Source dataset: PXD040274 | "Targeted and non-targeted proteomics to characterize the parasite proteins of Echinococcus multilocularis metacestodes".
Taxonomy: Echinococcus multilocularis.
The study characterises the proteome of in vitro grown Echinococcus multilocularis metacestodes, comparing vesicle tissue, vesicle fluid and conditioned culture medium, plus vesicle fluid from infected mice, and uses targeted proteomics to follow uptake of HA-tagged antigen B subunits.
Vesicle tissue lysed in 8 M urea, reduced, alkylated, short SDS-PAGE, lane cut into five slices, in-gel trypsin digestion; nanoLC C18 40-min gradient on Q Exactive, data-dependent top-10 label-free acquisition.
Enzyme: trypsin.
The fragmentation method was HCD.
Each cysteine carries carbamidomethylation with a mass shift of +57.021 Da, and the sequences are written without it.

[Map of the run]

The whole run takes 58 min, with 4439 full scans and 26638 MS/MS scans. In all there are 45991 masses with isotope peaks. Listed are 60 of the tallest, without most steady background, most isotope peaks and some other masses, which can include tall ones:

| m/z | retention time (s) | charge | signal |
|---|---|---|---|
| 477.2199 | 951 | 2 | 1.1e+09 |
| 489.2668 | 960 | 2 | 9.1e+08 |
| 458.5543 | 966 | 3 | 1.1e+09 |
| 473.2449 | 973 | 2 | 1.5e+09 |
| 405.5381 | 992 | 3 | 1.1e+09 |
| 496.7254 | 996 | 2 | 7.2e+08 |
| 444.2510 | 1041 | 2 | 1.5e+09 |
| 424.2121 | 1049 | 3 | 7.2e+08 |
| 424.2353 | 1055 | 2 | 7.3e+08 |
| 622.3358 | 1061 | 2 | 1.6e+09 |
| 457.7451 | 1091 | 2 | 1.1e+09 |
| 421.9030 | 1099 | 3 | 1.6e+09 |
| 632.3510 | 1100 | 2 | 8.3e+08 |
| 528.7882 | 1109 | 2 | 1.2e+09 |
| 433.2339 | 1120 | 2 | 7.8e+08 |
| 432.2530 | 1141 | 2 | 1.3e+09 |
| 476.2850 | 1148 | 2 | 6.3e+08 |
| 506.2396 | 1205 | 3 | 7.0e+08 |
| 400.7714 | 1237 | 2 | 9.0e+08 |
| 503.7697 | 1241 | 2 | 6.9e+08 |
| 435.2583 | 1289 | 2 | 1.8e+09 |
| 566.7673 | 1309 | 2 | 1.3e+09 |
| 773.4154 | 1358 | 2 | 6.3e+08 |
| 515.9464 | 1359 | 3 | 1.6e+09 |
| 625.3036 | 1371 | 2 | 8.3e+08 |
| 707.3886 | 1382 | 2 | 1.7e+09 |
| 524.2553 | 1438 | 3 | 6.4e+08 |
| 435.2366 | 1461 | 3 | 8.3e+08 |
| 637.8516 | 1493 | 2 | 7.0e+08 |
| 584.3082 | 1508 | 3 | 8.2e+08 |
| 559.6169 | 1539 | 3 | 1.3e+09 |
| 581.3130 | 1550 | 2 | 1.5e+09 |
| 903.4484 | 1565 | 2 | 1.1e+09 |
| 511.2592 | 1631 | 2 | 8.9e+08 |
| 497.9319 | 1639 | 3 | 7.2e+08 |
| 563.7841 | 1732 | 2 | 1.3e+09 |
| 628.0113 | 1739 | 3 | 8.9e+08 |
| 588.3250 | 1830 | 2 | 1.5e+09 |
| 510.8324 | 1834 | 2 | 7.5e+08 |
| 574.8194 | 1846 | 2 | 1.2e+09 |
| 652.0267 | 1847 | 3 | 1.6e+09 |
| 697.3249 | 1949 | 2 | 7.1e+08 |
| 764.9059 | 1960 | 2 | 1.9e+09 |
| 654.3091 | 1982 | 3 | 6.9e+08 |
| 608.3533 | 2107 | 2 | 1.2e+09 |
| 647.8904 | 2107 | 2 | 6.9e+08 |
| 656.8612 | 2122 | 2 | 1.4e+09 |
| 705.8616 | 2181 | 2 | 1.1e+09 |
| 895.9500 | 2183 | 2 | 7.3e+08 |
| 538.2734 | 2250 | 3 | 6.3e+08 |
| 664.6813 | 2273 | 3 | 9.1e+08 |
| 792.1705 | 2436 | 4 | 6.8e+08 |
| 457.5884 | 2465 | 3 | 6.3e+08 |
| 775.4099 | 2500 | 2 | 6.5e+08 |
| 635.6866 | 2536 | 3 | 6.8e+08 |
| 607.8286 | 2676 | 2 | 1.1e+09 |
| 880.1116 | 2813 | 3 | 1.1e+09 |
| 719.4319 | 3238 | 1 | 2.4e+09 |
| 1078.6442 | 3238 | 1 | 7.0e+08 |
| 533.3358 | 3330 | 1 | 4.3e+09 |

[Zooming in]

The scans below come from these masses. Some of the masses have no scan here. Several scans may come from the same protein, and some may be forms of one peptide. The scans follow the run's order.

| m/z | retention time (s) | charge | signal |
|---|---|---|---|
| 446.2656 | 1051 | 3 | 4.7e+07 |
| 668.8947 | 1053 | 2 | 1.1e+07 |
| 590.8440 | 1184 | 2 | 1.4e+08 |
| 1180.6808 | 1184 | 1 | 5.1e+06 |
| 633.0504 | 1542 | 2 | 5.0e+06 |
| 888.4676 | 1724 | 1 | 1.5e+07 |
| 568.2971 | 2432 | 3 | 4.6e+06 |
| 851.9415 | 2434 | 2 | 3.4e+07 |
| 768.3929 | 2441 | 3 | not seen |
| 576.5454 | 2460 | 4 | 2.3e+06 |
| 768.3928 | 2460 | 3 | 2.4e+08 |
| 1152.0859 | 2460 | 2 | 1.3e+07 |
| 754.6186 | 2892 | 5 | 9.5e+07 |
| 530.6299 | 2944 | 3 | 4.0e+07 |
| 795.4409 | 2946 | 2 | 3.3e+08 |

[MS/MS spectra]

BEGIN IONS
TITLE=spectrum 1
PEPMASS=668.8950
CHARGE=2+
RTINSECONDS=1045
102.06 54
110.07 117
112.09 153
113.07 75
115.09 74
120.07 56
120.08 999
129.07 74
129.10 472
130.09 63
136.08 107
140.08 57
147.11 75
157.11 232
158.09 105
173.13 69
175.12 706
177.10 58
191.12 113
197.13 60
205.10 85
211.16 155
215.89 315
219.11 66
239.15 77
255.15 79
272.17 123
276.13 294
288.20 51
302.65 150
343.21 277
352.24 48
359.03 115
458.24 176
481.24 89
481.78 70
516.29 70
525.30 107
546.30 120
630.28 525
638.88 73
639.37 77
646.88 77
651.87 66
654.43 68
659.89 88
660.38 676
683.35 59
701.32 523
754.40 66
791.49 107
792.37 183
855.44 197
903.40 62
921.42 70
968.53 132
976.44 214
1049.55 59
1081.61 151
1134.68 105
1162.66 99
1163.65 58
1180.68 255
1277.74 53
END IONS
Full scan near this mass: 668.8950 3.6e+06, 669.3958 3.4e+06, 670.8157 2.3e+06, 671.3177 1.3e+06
Peak assignments:
175.12	y_1
288.20	y_2
546.30	y_5
754.40	y_7
855.44	y_8
968.53	y_9
1081.61	y_10
1180.68	y_11
654.43	b_6
791.49	b_7
481.78	b_9 2+
525.30	b_10 2+
1162.66	b_11
157.11	y_1-H2O
158.09	y_1-NH3
1163.65	y_11-NH3
239.15	b_2-NH3
352.24	b_3-NH3
516.29	b_10-H2O 2+
1134.68	a_11
659.89	precursor-H2O 2+
660.38	precursor-NH3 2+
110.07	H immonium
112.09	R-NH3 immonium
Putative peptide: RVLITAHGNSLR - very high
Protein: phosphoglycerate mutase (2,3-diphosphoglycerate-dependent) (EmuJ_000799500, A0A068YDW9)

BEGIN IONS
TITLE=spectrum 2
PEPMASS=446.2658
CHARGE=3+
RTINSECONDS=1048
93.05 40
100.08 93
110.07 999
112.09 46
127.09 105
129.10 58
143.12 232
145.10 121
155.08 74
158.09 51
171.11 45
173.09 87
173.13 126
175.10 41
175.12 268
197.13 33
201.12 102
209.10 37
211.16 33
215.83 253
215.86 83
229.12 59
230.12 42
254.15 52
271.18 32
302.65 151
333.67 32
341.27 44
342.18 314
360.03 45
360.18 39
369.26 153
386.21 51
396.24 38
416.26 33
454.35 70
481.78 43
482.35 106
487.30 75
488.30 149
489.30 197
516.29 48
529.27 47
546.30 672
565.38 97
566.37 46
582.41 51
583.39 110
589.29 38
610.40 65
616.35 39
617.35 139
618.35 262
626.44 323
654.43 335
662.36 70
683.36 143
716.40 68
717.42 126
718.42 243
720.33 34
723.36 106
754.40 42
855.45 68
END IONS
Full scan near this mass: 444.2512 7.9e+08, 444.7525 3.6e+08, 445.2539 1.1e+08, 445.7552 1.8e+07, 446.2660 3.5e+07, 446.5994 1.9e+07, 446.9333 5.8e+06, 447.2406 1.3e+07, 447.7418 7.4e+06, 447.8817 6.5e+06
Same neutral mass as scan 1, at another charge and at about the same time. Recurring here: scan 1's b_6, b_9 2+, y_1, y_5, y_7 and y_8.
Peak assignments:
175.12	y_1
546.30	y_5
683.36	y_6
342.18	y_6 2+
754.40	y_7
855.45	y_8
369.26	b_3
482.35	b_4
583.39	b_5
654.43	b_6
396.24	b_7 2+
481.78	b_9 2+
158.09	y_1-NH3
271.18	y_2-NH3
529.27	y_5-NH3
333.67	y_6-NH3 2+
565.38	b_5-H2O
566.37	b_5-NH3
516.29	b_10-H2O 2+
341.27	a_3
454.35	a_4
626.44	a_6
145.10	TA-CO internal
155.08	TA-H2O internal
173.09	TA internal
173.13	SL-CO internal
201.12	SL internal
209.10	AH internal
110.07	H immonium
112.09	R-NH3 immonium
Putative peptide: RVLITAHGNSLR - very high
Protein: phosphoglycerate mutase (2,3-diphosphoglycerate-dependent) (EmuJ_000799500, A0A068YDW9)

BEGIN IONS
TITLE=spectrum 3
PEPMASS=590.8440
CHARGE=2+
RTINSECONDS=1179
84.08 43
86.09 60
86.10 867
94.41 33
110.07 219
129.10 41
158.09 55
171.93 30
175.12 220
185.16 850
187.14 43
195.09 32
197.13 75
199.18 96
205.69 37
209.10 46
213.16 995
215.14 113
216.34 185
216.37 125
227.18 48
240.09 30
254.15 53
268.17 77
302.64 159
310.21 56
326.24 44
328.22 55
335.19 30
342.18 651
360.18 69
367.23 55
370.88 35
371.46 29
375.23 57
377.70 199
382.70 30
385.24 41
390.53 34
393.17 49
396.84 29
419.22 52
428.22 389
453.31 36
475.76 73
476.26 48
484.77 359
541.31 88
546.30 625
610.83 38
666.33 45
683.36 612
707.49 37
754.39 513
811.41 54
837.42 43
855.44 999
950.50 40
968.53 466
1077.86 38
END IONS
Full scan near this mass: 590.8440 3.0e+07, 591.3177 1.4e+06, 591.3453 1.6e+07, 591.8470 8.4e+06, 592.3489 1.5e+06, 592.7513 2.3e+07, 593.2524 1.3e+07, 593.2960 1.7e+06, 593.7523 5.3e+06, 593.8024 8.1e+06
Compared with scan 1, this peptide measures about 156.10 Da lighter. Recurring here: scan 1's y_1, y_5, y_7, y_8 and y_9.
Peak assignments:
175.12	y_1
375.23	y_3
546.30	y_5
683.36	y_6
342.18	y_6 2+
754.39	y_7
377.70	y_7 2+
855.44	y_8
428.22	y_8 2+
968.53	y_9
484.77	y_9 2+
541.31	y_10 2+
213.16	b_2
326.24	b_3
158.09	y_1-NH3
666.33	y_6-NH3
419.22	y_8-H2O 2+
475.76	y_9-H2O 2+
476.26	y_9-NH3 2+
185.16	a_2
187.14	IT-CO internal
195.09	HG internal
197.13	IT-H2O internal
199.18	LI-CO internal
209.10	AH internal
215.14	IT internal
227.18	LI internal
310.21	LIT-H2O internal
328.22	LIT internal
86.10	L/I immonium
110.07	H immonium
Putative peptide: VLITAHGNSLR - very high
Protein: phosphoglycerate mutase (2,3-diphosphoglycerate-dependent) (EmuJ_000799500, A0A068YDW9)

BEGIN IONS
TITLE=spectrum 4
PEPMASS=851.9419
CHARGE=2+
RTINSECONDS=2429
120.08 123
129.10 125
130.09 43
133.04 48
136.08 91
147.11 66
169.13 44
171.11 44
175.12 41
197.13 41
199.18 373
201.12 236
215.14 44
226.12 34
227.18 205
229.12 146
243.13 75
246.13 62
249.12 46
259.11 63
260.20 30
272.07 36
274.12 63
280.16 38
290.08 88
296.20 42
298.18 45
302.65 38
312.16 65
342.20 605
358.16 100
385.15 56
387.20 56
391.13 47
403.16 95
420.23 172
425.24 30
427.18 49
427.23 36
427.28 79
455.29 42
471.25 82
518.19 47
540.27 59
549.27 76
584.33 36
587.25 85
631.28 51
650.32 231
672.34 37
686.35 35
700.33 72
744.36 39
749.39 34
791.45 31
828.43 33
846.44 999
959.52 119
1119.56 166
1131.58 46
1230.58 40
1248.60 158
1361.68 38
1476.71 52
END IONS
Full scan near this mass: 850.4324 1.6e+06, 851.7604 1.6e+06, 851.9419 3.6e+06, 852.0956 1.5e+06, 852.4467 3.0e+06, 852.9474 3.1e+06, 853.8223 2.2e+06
Peak assignments:
147.11	y_1
260.20	y_2
420.23	y_3
549.27	y_4
650.32	y_5
749.39	y_6
846.44	y_7
959.52	y_8
1119.56	y_9
1248.60	y_10
1361.68	y_11
1476.71	y_12
227.18	b_2
342.20	b_3
455.29	b_4
584.33	b_5
744.36	b_6
129.10	y_1-H2O
130.09	y_1-NH3
828.43	y_7-H2O
1230.58	y_10-H2O
672.34	y_11-H2O 2+
199.18	a_2
169.13	PV-CO internal
197.13	PV internal
201.12	VT internal
215.14	IE-CO internal
229.12	LD internal
243.13	IE internal
246.13	CI-CO internal
272.07	EC-H2O internal
274.12	CI internal
280.16	PVT-H2O internal
290.08	EC internal
298.18	PVT internal
358.16	DIE internal
385.15	IEC-H2O internal
391.13	TEC internal
403.16	IEC internal
471.25	LDIE internal
518.19	DIEC internal
587.25	PVTEC internal
700.33	PVTECL internal
133.04	C(cam) immonium
Putative peptide: LLDIECIPVTECLK - very high
Protein: phosphoglycerate mutase (2,3-diphosphoglycerate-dependent) (EmuJ_000799500, A0A068YDW9)

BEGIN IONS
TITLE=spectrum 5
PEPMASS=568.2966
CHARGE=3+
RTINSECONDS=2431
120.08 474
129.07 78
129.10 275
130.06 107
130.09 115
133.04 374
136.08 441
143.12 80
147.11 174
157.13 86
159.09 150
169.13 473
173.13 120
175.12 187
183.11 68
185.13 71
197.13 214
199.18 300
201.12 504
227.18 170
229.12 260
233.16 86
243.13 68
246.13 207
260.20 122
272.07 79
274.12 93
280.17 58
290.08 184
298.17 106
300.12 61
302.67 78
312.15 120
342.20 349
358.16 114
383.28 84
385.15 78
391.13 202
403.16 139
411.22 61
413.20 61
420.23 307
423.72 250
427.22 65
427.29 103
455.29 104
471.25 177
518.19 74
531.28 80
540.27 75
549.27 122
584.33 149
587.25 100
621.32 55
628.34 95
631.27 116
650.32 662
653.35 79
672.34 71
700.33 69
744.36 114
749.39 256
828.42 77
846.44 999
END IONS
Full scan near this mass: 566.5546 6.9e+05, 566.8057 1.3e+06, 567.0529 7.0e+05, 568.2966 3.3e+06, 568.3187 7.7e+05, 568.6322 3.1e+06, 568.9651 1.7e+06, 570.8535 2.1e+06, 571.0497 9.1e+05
The same neutral mass as scan 4, at another charge and at about the same time. The peaks in common include that scan's b_6, y_1, y_2, y_3, y_4, y_5, y_6 and y_7.
Peak assignments:
147.11	y_1
260.20	y_2
420.23	y_3
549.27	y_4
650.32	y_5
749.39	y_6
846.44	y_7
423.72	y_7 2+
227.18	b_2
342.20	b_3
455.29	b_4
584.33	b_5
744.36	b_6
129.10	y_1-H2O
130.09	y_1-NH3
828.42	y_7-H2O
672.34	y_11-H2O 2+
199.18	a_2
427.29	a_4
280.17	PVT-H2O internal
298.17	PVT internal
358.16	DIE internal
391.13	TEC internal
471.25	LDIE internal
518.19	DIEC internal
587.25	PVTEC internal
700.33	PVTECL internal
133.04	C(cam) immonium
Putative peptide: LLDIECIPVTECLK - very high
Protein: phosphoglycerate mutase (2,3-diphosphoglycerate-dependent) (EmuJ_000799500, A0A068YDW9)

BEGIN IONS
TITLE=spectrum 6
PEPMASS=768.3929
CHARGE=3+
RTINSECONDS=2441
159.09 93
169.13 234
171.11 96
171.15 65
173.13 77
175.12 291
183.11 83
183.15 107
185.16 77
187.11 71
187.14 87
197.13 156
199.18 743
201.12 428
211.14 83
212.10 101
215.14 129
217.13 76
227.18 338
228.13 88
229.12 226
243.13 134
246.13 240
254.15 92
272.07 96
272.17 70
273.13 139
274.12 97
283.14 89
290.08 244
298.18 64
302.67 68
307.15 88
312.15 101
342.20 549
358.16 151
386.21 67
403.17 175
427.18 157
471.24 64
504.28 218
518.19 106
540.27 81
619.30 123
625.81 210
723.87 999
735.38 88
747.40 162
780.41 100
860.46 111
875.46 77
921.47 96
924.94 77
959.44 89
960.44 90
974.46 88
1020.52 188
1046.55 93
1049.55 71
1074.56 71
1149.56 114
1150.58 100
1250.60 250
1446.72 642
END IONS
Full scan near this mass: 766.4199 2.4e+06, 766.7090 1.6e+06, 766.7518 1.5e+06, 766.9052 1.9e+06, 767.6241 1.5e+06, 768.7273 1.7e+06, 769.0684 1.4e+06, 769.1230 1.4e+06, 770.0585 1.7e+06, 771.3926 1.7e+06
Relative to scan 4, the neutral mass is about 600.29 Da heavier. Shared peaks include scan 4's b_2 and b_3. Moved by the same mass: that scan's y_1 to 747.40 (y_6 here), y_3 to 1020.52 (y_8 here), y_4 to 1149.56 (y_9 here), y_5 to 1250.60 (y_10 here), y_7 to 1446.72 (y_12 here).
Peak assignments:
175.12	y_1
504.28	y_4
619.30	y_5
747.40	y_6
1020.52	y_8
1149.56	y_9
1250.60	y_10
625.81	y_10 2+
1446.72	y_12
723.87	y_12 2+
780.41	y_13 2+
924.94	y_15 2+
227.18	b_2
342.20	b_3
386.21	y_3-NH3
199.18	a_2
169.13	PV-CO internal
173.13	VT-CO internal
183.11	VT-H2O internal
183.15	IP-CO internal
197.13	PV internal
201.12	VT internal
211.14	IP internal
215.14	IE-CO internal
229.12	LD internal
243.13	IE internal
246.13	CI-CO internal
272.07	EC-H2O internal
274.12	CI internal
290.08	EC internal
298.18	PVT internal
358.16	DIE internal
403.17	IEC internal
471.24	LDIE internal
Putative peptide: LLDIECIPVTECLKDTVER - very high
Protein: phosphoglycerate mutase (2,3-diphosphoglycerate-dependent) (EmuJ_000799500, A0A068YDW9)

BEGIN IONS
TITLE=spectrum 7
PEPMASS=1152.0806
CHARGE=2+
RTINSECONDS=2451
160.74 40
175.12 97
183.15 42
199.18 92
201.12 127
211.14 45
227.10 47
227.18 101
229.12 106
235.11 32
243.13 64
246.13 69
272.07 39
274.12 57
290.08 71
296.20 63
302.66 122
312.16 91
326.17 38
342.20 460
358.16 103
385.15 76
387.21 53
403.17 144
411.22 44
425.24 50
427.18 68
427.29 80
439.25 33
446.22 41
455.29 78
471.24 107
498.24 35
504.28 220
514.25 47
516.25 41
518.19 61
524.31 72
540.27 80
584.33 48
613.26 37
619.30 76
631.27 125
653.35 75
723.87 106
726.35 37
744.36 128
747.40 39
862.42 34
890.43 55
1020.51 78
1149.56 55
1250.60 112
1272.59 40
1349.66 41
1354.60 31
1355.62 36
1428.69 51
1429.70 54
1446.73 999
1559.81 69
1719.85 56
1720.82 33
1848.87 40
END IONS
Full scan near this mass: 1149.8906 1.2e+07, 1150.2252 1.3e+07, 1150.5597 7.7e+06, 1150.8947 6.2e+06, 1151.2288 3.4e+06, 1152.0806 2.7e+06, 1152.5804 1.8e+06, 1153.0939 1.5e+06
Same neutral mass as scan 6, at another charge and at about the same time. Shared peaks include scan 6's y_4, y_5, y_6, y_8, y_9, y_10, y_12 and y_12 2+.
Peak assignments:
175.12	y_1
504.28	y_4
619.30	y_5
747.40	y_6
1020.51	y_8
1149.56	y_9
1250.60	y_10
1446.73	y_12
723.87	y_12 2+
1559.81	y_13
1719.85	y_14
1848.87	y_15
227.18	b_2
342.20	b_3
455.29	b_4
584.33	b_5
744.36	b_6
1429.70	y_12-NH3
726.35	b_6-H2O
199.18	a_2
427.29	a_4
183.15	IP-CO internal
201.12	VT internal
211.14	IP internal
229.12	LD internal
243.13	IE internal
246.13	CI-CO internal
272.07	EC-H2O internal
274.12	CI internal
290.08	EC internal
358.16	DIE internal
385.15	IEC-H2O internal
403.17	IEC internal
471.24	LDIE internal
516.25	IECI internal
518.19	DIEC internal
Putative peptide: LLDIECIPVTECLKDTVER - very high
Protein: phosphoglycerate mutase (2,3-diphosphoglycerate-dependent) (EmuJ_000799500, A0A068YDW9)

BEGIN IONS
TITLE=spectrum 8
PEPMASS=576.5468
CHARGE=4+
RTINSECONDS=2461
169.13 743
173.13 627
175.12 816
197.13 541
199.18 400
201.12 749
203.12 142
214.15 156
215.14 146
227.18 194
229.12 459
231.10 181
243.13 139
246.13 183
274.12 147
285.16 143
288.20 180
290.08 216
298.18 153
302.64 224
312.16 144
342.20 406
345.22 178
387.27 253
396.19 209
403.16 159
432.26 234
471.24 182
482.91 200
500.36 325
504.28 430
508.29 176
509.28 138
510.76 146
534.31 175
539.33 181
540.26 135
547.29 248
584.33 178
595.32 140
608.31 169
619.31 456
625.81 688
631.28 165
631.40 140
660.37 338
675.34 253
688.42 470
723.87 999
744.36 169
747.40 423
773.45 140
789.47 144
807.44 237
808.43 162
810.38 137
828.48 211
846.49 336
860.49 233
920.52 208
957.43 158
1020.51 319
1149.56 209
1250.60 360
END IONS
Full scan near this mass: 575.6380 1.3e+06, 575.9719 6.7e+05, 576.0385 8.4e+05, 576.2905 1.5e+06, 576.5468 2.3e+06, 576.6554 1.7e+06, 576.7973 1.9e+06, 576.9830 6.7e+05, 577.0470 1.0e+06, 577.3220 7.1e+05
The same neutral mass as scan 6, in a different charge state and at about the same time. Shared peaks include that scan's y_4, y_5, y_6, y_8, y_9, y_10, y_10 2+ and y_12 2+.
Peak assignments:
175.12	y_1
504.28	y_4
619.31	y_5
747.40	y_6
860.49	y_7
1020.51	y_8
510.76	y_8 2+
1149.56	y_9
1250.60	y_10
625.81	y_10 2+
675.34	y_11 2+
723.87	y_12 2+
482.91	y_12 3+
227.18	b_2
342.20	b_3
584.33	b_5
744.36	b_6
199.18	a_2
298.18	PVT internal
403.16	IEC internal
471.24	LDIE internal
Putative peptide: LLDIECIPVTECLKDTVER - very high
Protein: phosphoglycerate mutase (2,3-diphosphoglycerate-dependent) (EmuJ_000799500, A0A068YDW9)

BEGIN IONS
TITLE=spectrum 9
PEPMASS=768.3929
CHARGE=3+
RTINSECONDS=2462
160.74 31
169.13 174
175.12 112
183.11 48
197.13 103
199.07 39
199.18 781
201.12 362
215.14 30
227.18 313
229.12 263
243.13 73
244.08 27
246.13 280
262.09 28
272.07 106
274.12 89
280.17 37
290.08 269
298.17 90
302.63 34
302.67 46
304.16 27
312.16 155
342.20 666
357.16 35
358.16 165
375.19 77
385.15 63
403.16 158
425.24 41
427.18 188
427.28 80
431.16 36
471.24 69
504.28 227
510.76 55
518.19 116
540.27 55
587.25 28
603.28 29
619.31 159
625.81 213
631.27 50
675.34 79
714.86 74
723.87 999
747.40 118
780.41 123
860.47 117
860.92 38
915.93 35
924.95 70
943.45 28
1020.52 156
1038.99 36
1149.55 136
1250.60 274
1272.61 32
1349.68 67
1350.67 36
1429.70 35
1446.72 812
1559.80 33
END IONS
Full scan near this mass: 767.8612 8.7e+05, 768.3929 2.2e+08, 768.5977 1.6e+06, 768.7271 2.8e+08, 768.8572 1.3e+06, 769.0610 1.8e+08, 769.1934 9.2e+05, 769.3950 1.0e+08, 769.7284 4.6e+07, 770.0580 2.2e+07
Same precursor as scan 6 and at about the same time. The peaks in common include that scan's y_8, y_9, y_10, y_10 2+, y_12, y_12 2+, y_13 2+ and y_15 2+.
Peak assignments:
175.12	y_1
304.16	y_2
504.28	y_4
619.31	y_5
747.40	y_6
1020.52	y_8
510.76	y_8 2+
1149.55	y_9
1250.60	y_10
625.81	y_10 2+
1349.68	y_11
675.34	y_11 2+
1446.72	y_12
723.87	y_12 2+
1559.80	y_13
780.41	y_13 2+
924.95	y_15 2+
1038.99	y_17 2+
227.18	b_2
342.20	b_3
1429.70	y_12-NH3
714.86	y_12-H2O 2+
915.93	y_15-H2O 2+
199.18	a_2
169.13	PV-CO internal
183.11	VT-H2O internal
197.13	PV internal
201.12	VT internal
215.14	IE-CO internal
229.12	LD internal
243.13	IE internal
246.13	CI-CO internal
262.09	EC-CO internal
272.07	EC-H2O internal
274.12	CI internal
280.17	PVT-H2O internal
290.08	EC internal
298.17	PVT internal
358.16	DIE internal
385.15	IEC-H2O internal
403.16	IEC internal
471.24	LDIE internal
518.19	DIEC internal
587.25	PVTEC internal
Putative peptide: LLDIECIPVTECLKDTVER - very high
Protein: phosphoglycerate mutase (2,3-diphosphoglycerate-dependent) (EmuJ_000799500, A0A068YDW9)

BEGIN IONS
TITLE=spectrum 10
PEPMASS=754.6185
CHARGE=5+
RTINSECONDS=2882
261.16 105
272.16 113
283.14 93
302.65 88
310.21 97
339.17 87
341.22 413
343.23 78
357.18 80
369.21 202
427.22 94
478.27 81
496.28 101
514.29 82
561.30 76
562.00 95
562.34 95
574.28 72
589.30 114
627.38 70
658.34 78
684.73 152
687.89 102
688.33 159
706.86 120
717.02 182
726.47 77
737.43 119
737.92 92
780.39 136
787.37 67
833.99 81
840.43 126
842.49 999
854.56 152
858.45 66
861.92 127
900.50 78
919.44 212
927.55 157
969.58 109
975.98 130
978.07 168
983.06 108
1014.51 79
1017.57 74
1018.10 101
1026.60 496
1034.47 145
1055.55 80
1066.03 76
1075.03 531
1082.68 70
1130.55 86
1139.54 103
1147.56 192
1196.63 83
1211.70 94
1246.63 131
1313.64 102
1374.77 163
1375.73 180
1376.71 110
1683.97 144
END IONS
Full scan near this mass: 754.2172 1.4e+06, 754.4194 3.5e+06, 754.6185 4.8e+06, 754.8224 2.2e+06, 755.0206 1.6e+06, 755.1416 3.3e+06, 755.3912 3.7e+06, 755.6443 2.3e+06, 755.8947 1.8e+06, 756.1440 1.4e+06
Peak assignments:
343.23	y_3
726.47	y_6
854.56	y_7
969.58	y_8
1082.68	y_9
1211.70	y_10
1374.77	y_11
687.89	y_11 2+
737.43	y_12 2+
1683.97	y_14
842.49	y_14 2+
562.00	y_14 3+
927.55	y_16 2+
978.07	y_17 2+
1026.60	y_18 2+
684.73	y_18 3+
261.16	b_2
589.30	b_5
1034.47	b_9
1147.56	b_10
574.28	b_10 2+
1246.63	b_11
688.33	b_12 2+
858.45	b_15 2+
833.99	y_14-NH3 2+
1018.10	y_18-NH3 2+
1130.55	b_10-NH3
272.16	TGI internal
310.21	PLV internal
339.17	ELN-H2O internal
341.22	LNI internal
357.18	ELN internal
369.21	IPTG internal
Putative peptide: FLDNVSDKDIVELNIPTGIPLVYELDKNLRPVK with an M+2 precursor - high
Protein: phosphoglycerate mutase (2,3-diphosphoglycerate-dependent) (EmuJ_000799500, A0A068YDW9)

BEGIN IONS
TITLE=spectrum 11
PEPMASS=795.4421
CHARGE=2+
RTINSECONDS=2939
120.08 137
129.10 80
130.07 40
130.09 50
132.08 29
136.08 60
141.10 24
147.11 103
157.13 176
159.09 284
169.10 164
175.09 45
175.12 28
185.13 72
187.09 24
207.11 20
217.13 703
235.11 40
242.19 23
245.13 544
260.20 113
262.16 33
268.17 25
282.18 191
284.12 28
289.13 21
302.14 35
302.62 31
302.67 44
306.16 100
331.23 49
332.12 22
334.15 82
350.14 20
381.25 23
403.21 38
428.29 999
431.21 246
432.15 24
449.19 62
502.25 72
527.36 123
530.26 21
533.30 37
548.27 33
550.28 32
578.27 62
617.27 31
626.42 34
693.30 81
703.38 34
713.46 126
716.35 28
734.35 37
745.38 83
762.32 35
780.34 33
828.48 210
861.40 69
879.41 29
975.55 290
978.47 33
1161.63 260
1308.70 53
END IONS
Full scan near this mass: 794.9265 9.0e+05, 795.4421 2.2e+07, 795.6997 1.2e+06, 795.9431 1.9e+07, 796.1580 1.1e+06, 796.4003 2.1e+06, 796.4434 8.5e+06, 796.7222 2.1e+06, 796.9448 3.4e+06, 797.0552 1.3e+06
Peak assignments:
147.11	y_1
260.20	y_2
331.23	y_3
428.29	y_4
527.36	y_5
626.42	y_6
713.46	y_7
828.48	y_8
975.55	y_9
1161.63	y_10
1308.70	y_11
703.38	y_12 2+
185.13	b_2
282.18	b_3
129.10	y_1-H2O
130.09	y_1-NH3
242.19	y_2-H2O
157.13	a_2
141.10	PA-CO internal
169.10	PA internal
217.13	PF-CO internal
245.13	PF internal
268.17	VPA internal
284.12	DSV-H2O internal
302.14	DSV internal
306.16	FW-CO internal
332.12	FDS-H2O internal
334.15	FW internal
350.14	FDS internal
381.25	VPAI internal
431.21	PFW internal
578.27	PFWF internal
693.30	PFWFD internal
780.34	PFWFDS internal
120.08	F immonium
159.09	W immonium
Putative peptide: ALPFWFDSVVPAIK - very high
Protein: phosphoglycerate mutase (2,3-diphosphoglycerate-dependent) (EmuJ_000799500, A0A068YDW9)

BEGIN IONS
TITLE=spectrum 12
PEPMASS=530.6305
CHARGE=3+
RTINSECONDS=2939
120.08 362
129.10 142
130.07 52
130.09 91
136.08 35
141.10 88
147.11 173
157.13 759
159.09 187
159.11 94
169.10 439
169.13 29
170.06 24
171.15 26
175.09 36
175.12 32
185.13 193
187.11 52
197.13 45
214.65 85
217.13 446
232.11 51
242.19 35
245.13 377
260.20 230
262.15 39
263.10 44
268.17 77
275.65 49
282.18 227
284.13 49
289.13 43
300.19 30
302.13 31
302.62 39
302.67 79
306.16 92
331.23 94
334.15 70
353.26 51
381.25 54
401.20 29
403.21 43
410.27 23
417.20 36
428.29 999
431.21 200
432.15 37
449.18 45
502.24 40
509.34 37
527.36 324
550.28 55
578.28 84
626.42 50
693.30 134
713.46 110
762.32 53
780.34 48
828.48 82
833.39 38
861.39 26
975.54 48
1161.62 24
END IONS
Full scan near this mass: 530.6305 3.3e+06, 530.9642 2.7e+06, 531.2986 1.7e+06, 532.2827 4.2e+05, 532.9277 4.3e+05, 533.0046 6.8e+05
Same neutral mass as scan 11, at another charge and at about the same time. Recurring here: scan 11's y_3, y_4, y_5, y_6, y_7, y_8, y_9 and y_10.
Peak assignments:
147.11	y_1
260.20	y_2
331.23	y_3
428.29	y_4
214.65	y_4 2+
527.36	y_5
626.42	y_6
713.46	y_7
828.48	y_8
975.54	y_9
1161.62	y_10
185.13	b_2
282.18	b_3
129.10	y_1-H2O
130.09	y_1-NH3
242.19	y_2-H2O
157.13	a_2
141.10	PA-CO internal
159.11	SV-CO internal
169.10	PA internal
169.13	VP-CO internal
187.11	SV internal
197.13	VP internal
217.13	PF-CO internal
245.13	PF internal
263.10	FD internal
268.17	VPA internal
284.13	DSV-H2O internal
302.13	DSV internal
306.16	FW-CO internal
334.15	FW internal
381.25	VPAI internal
401.20	DSVV internal
431.21	PFW internal
449.18	WFD internal
578.28	PFWF internal
693.30	PFWFD internal
120.08	F immonium
159.09	W immonium
Putative peptide: ALPFWFDSVVPAIK - very high
Protein: phosphoglycerate mutase (2,3-diphosphoglycerate-dependent) (EmuJ_000799500, A0A068YDW9)

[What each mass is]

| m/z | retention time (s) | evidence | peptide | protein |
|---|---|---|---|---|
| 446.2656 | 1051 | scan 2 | RVLITAHGNSLR | phosphoglycerate mutase (2,3-diphosphoglycerate-dependent) (A0A068YDW9) |
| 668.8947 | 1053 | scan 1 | RVLITAHGNSLR | phosphoglycerate mutase (2,3-diphosphoglycerate-dependent) (A0A068YDW9) |
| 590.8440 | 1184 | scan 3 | VLITAHGNSLR | phosphoglycerate mutase (2,3-diphosphoglycerate-dependent) (A0A068YDW9) |
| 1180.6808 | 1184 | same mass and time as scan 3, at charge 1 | VLITAHGNSLR | phosphoglycerate mutase (2,3-diphosphoglycerate-dependent) (A0A068YDW9) |
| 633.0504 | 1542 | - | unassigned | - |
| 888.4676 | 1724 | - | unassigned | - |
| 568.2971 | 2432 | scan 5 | LLDIECIPVTECLK | phosphoglycerate mutase (2,3-diphosphoglycerate-dependent) (A0A068YDW9) |
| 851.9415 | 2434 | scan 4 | LLDIECIPVTECLK | phosphoglycerate mutase (2,3-diphosphoglycerate-dependent) (A0A068YDW9) |
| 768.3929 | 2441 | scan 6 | LLDIECIPVTECLKDTVER | phosphoglycerate mutase (2,3-diphosphoglycerate-dependent) (A0A068YDW9) |
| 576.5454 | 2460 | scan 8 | LLDIECIPVTECLKDTVER | phosphoglycerate mutase (2,3-diphosphoglycerate-dependent) (A0A068YDW9) |
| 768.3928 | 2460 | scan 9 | LLDIECIPVTECLKDTVER | phosphoglycerate mutase (2,3-diphosphoglycerate-dependent) (A0A068YDW9) |
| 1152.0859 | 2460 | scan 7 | LLDIECIPVTECLKDTVER | phosphoglycerate mutase (2,3-diphosphoglycerate-dependent) (A0A068YDW9) |
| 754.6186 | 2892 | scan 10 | FLDNVSDKDIVELNIPTGIPLVYELDKNLRPVK with an M+2 precursor | phosphoglycerate mutase (2,3-diphosphoglycerate-dependent) (A0A068YDW9) |
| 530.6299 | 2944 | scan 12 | ALPFWFDSVVPAIK | phosphoglycerate mutase (2,3-diphosphoglycerate-dependent) (A0A068YDW9) |
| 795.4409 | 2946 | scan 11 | ALPFWFDSVVPAIK | phosphoglycerate mutase (2,3-diphosphoglycerate-dependent) (A0A068YDW9) |

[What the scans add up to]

- Scans 1, 2, 3, 4, 5, 6, 7, 8, 9, 10, 11 and 12: 6 peptides of phosphoglycerate mutase (2,3-diphosphoglycerate-dependent) (EmuJ_000799500, A0A068YDW9). These scans cover residues 143-175, 179-190 and 195-227 of its 297 residues.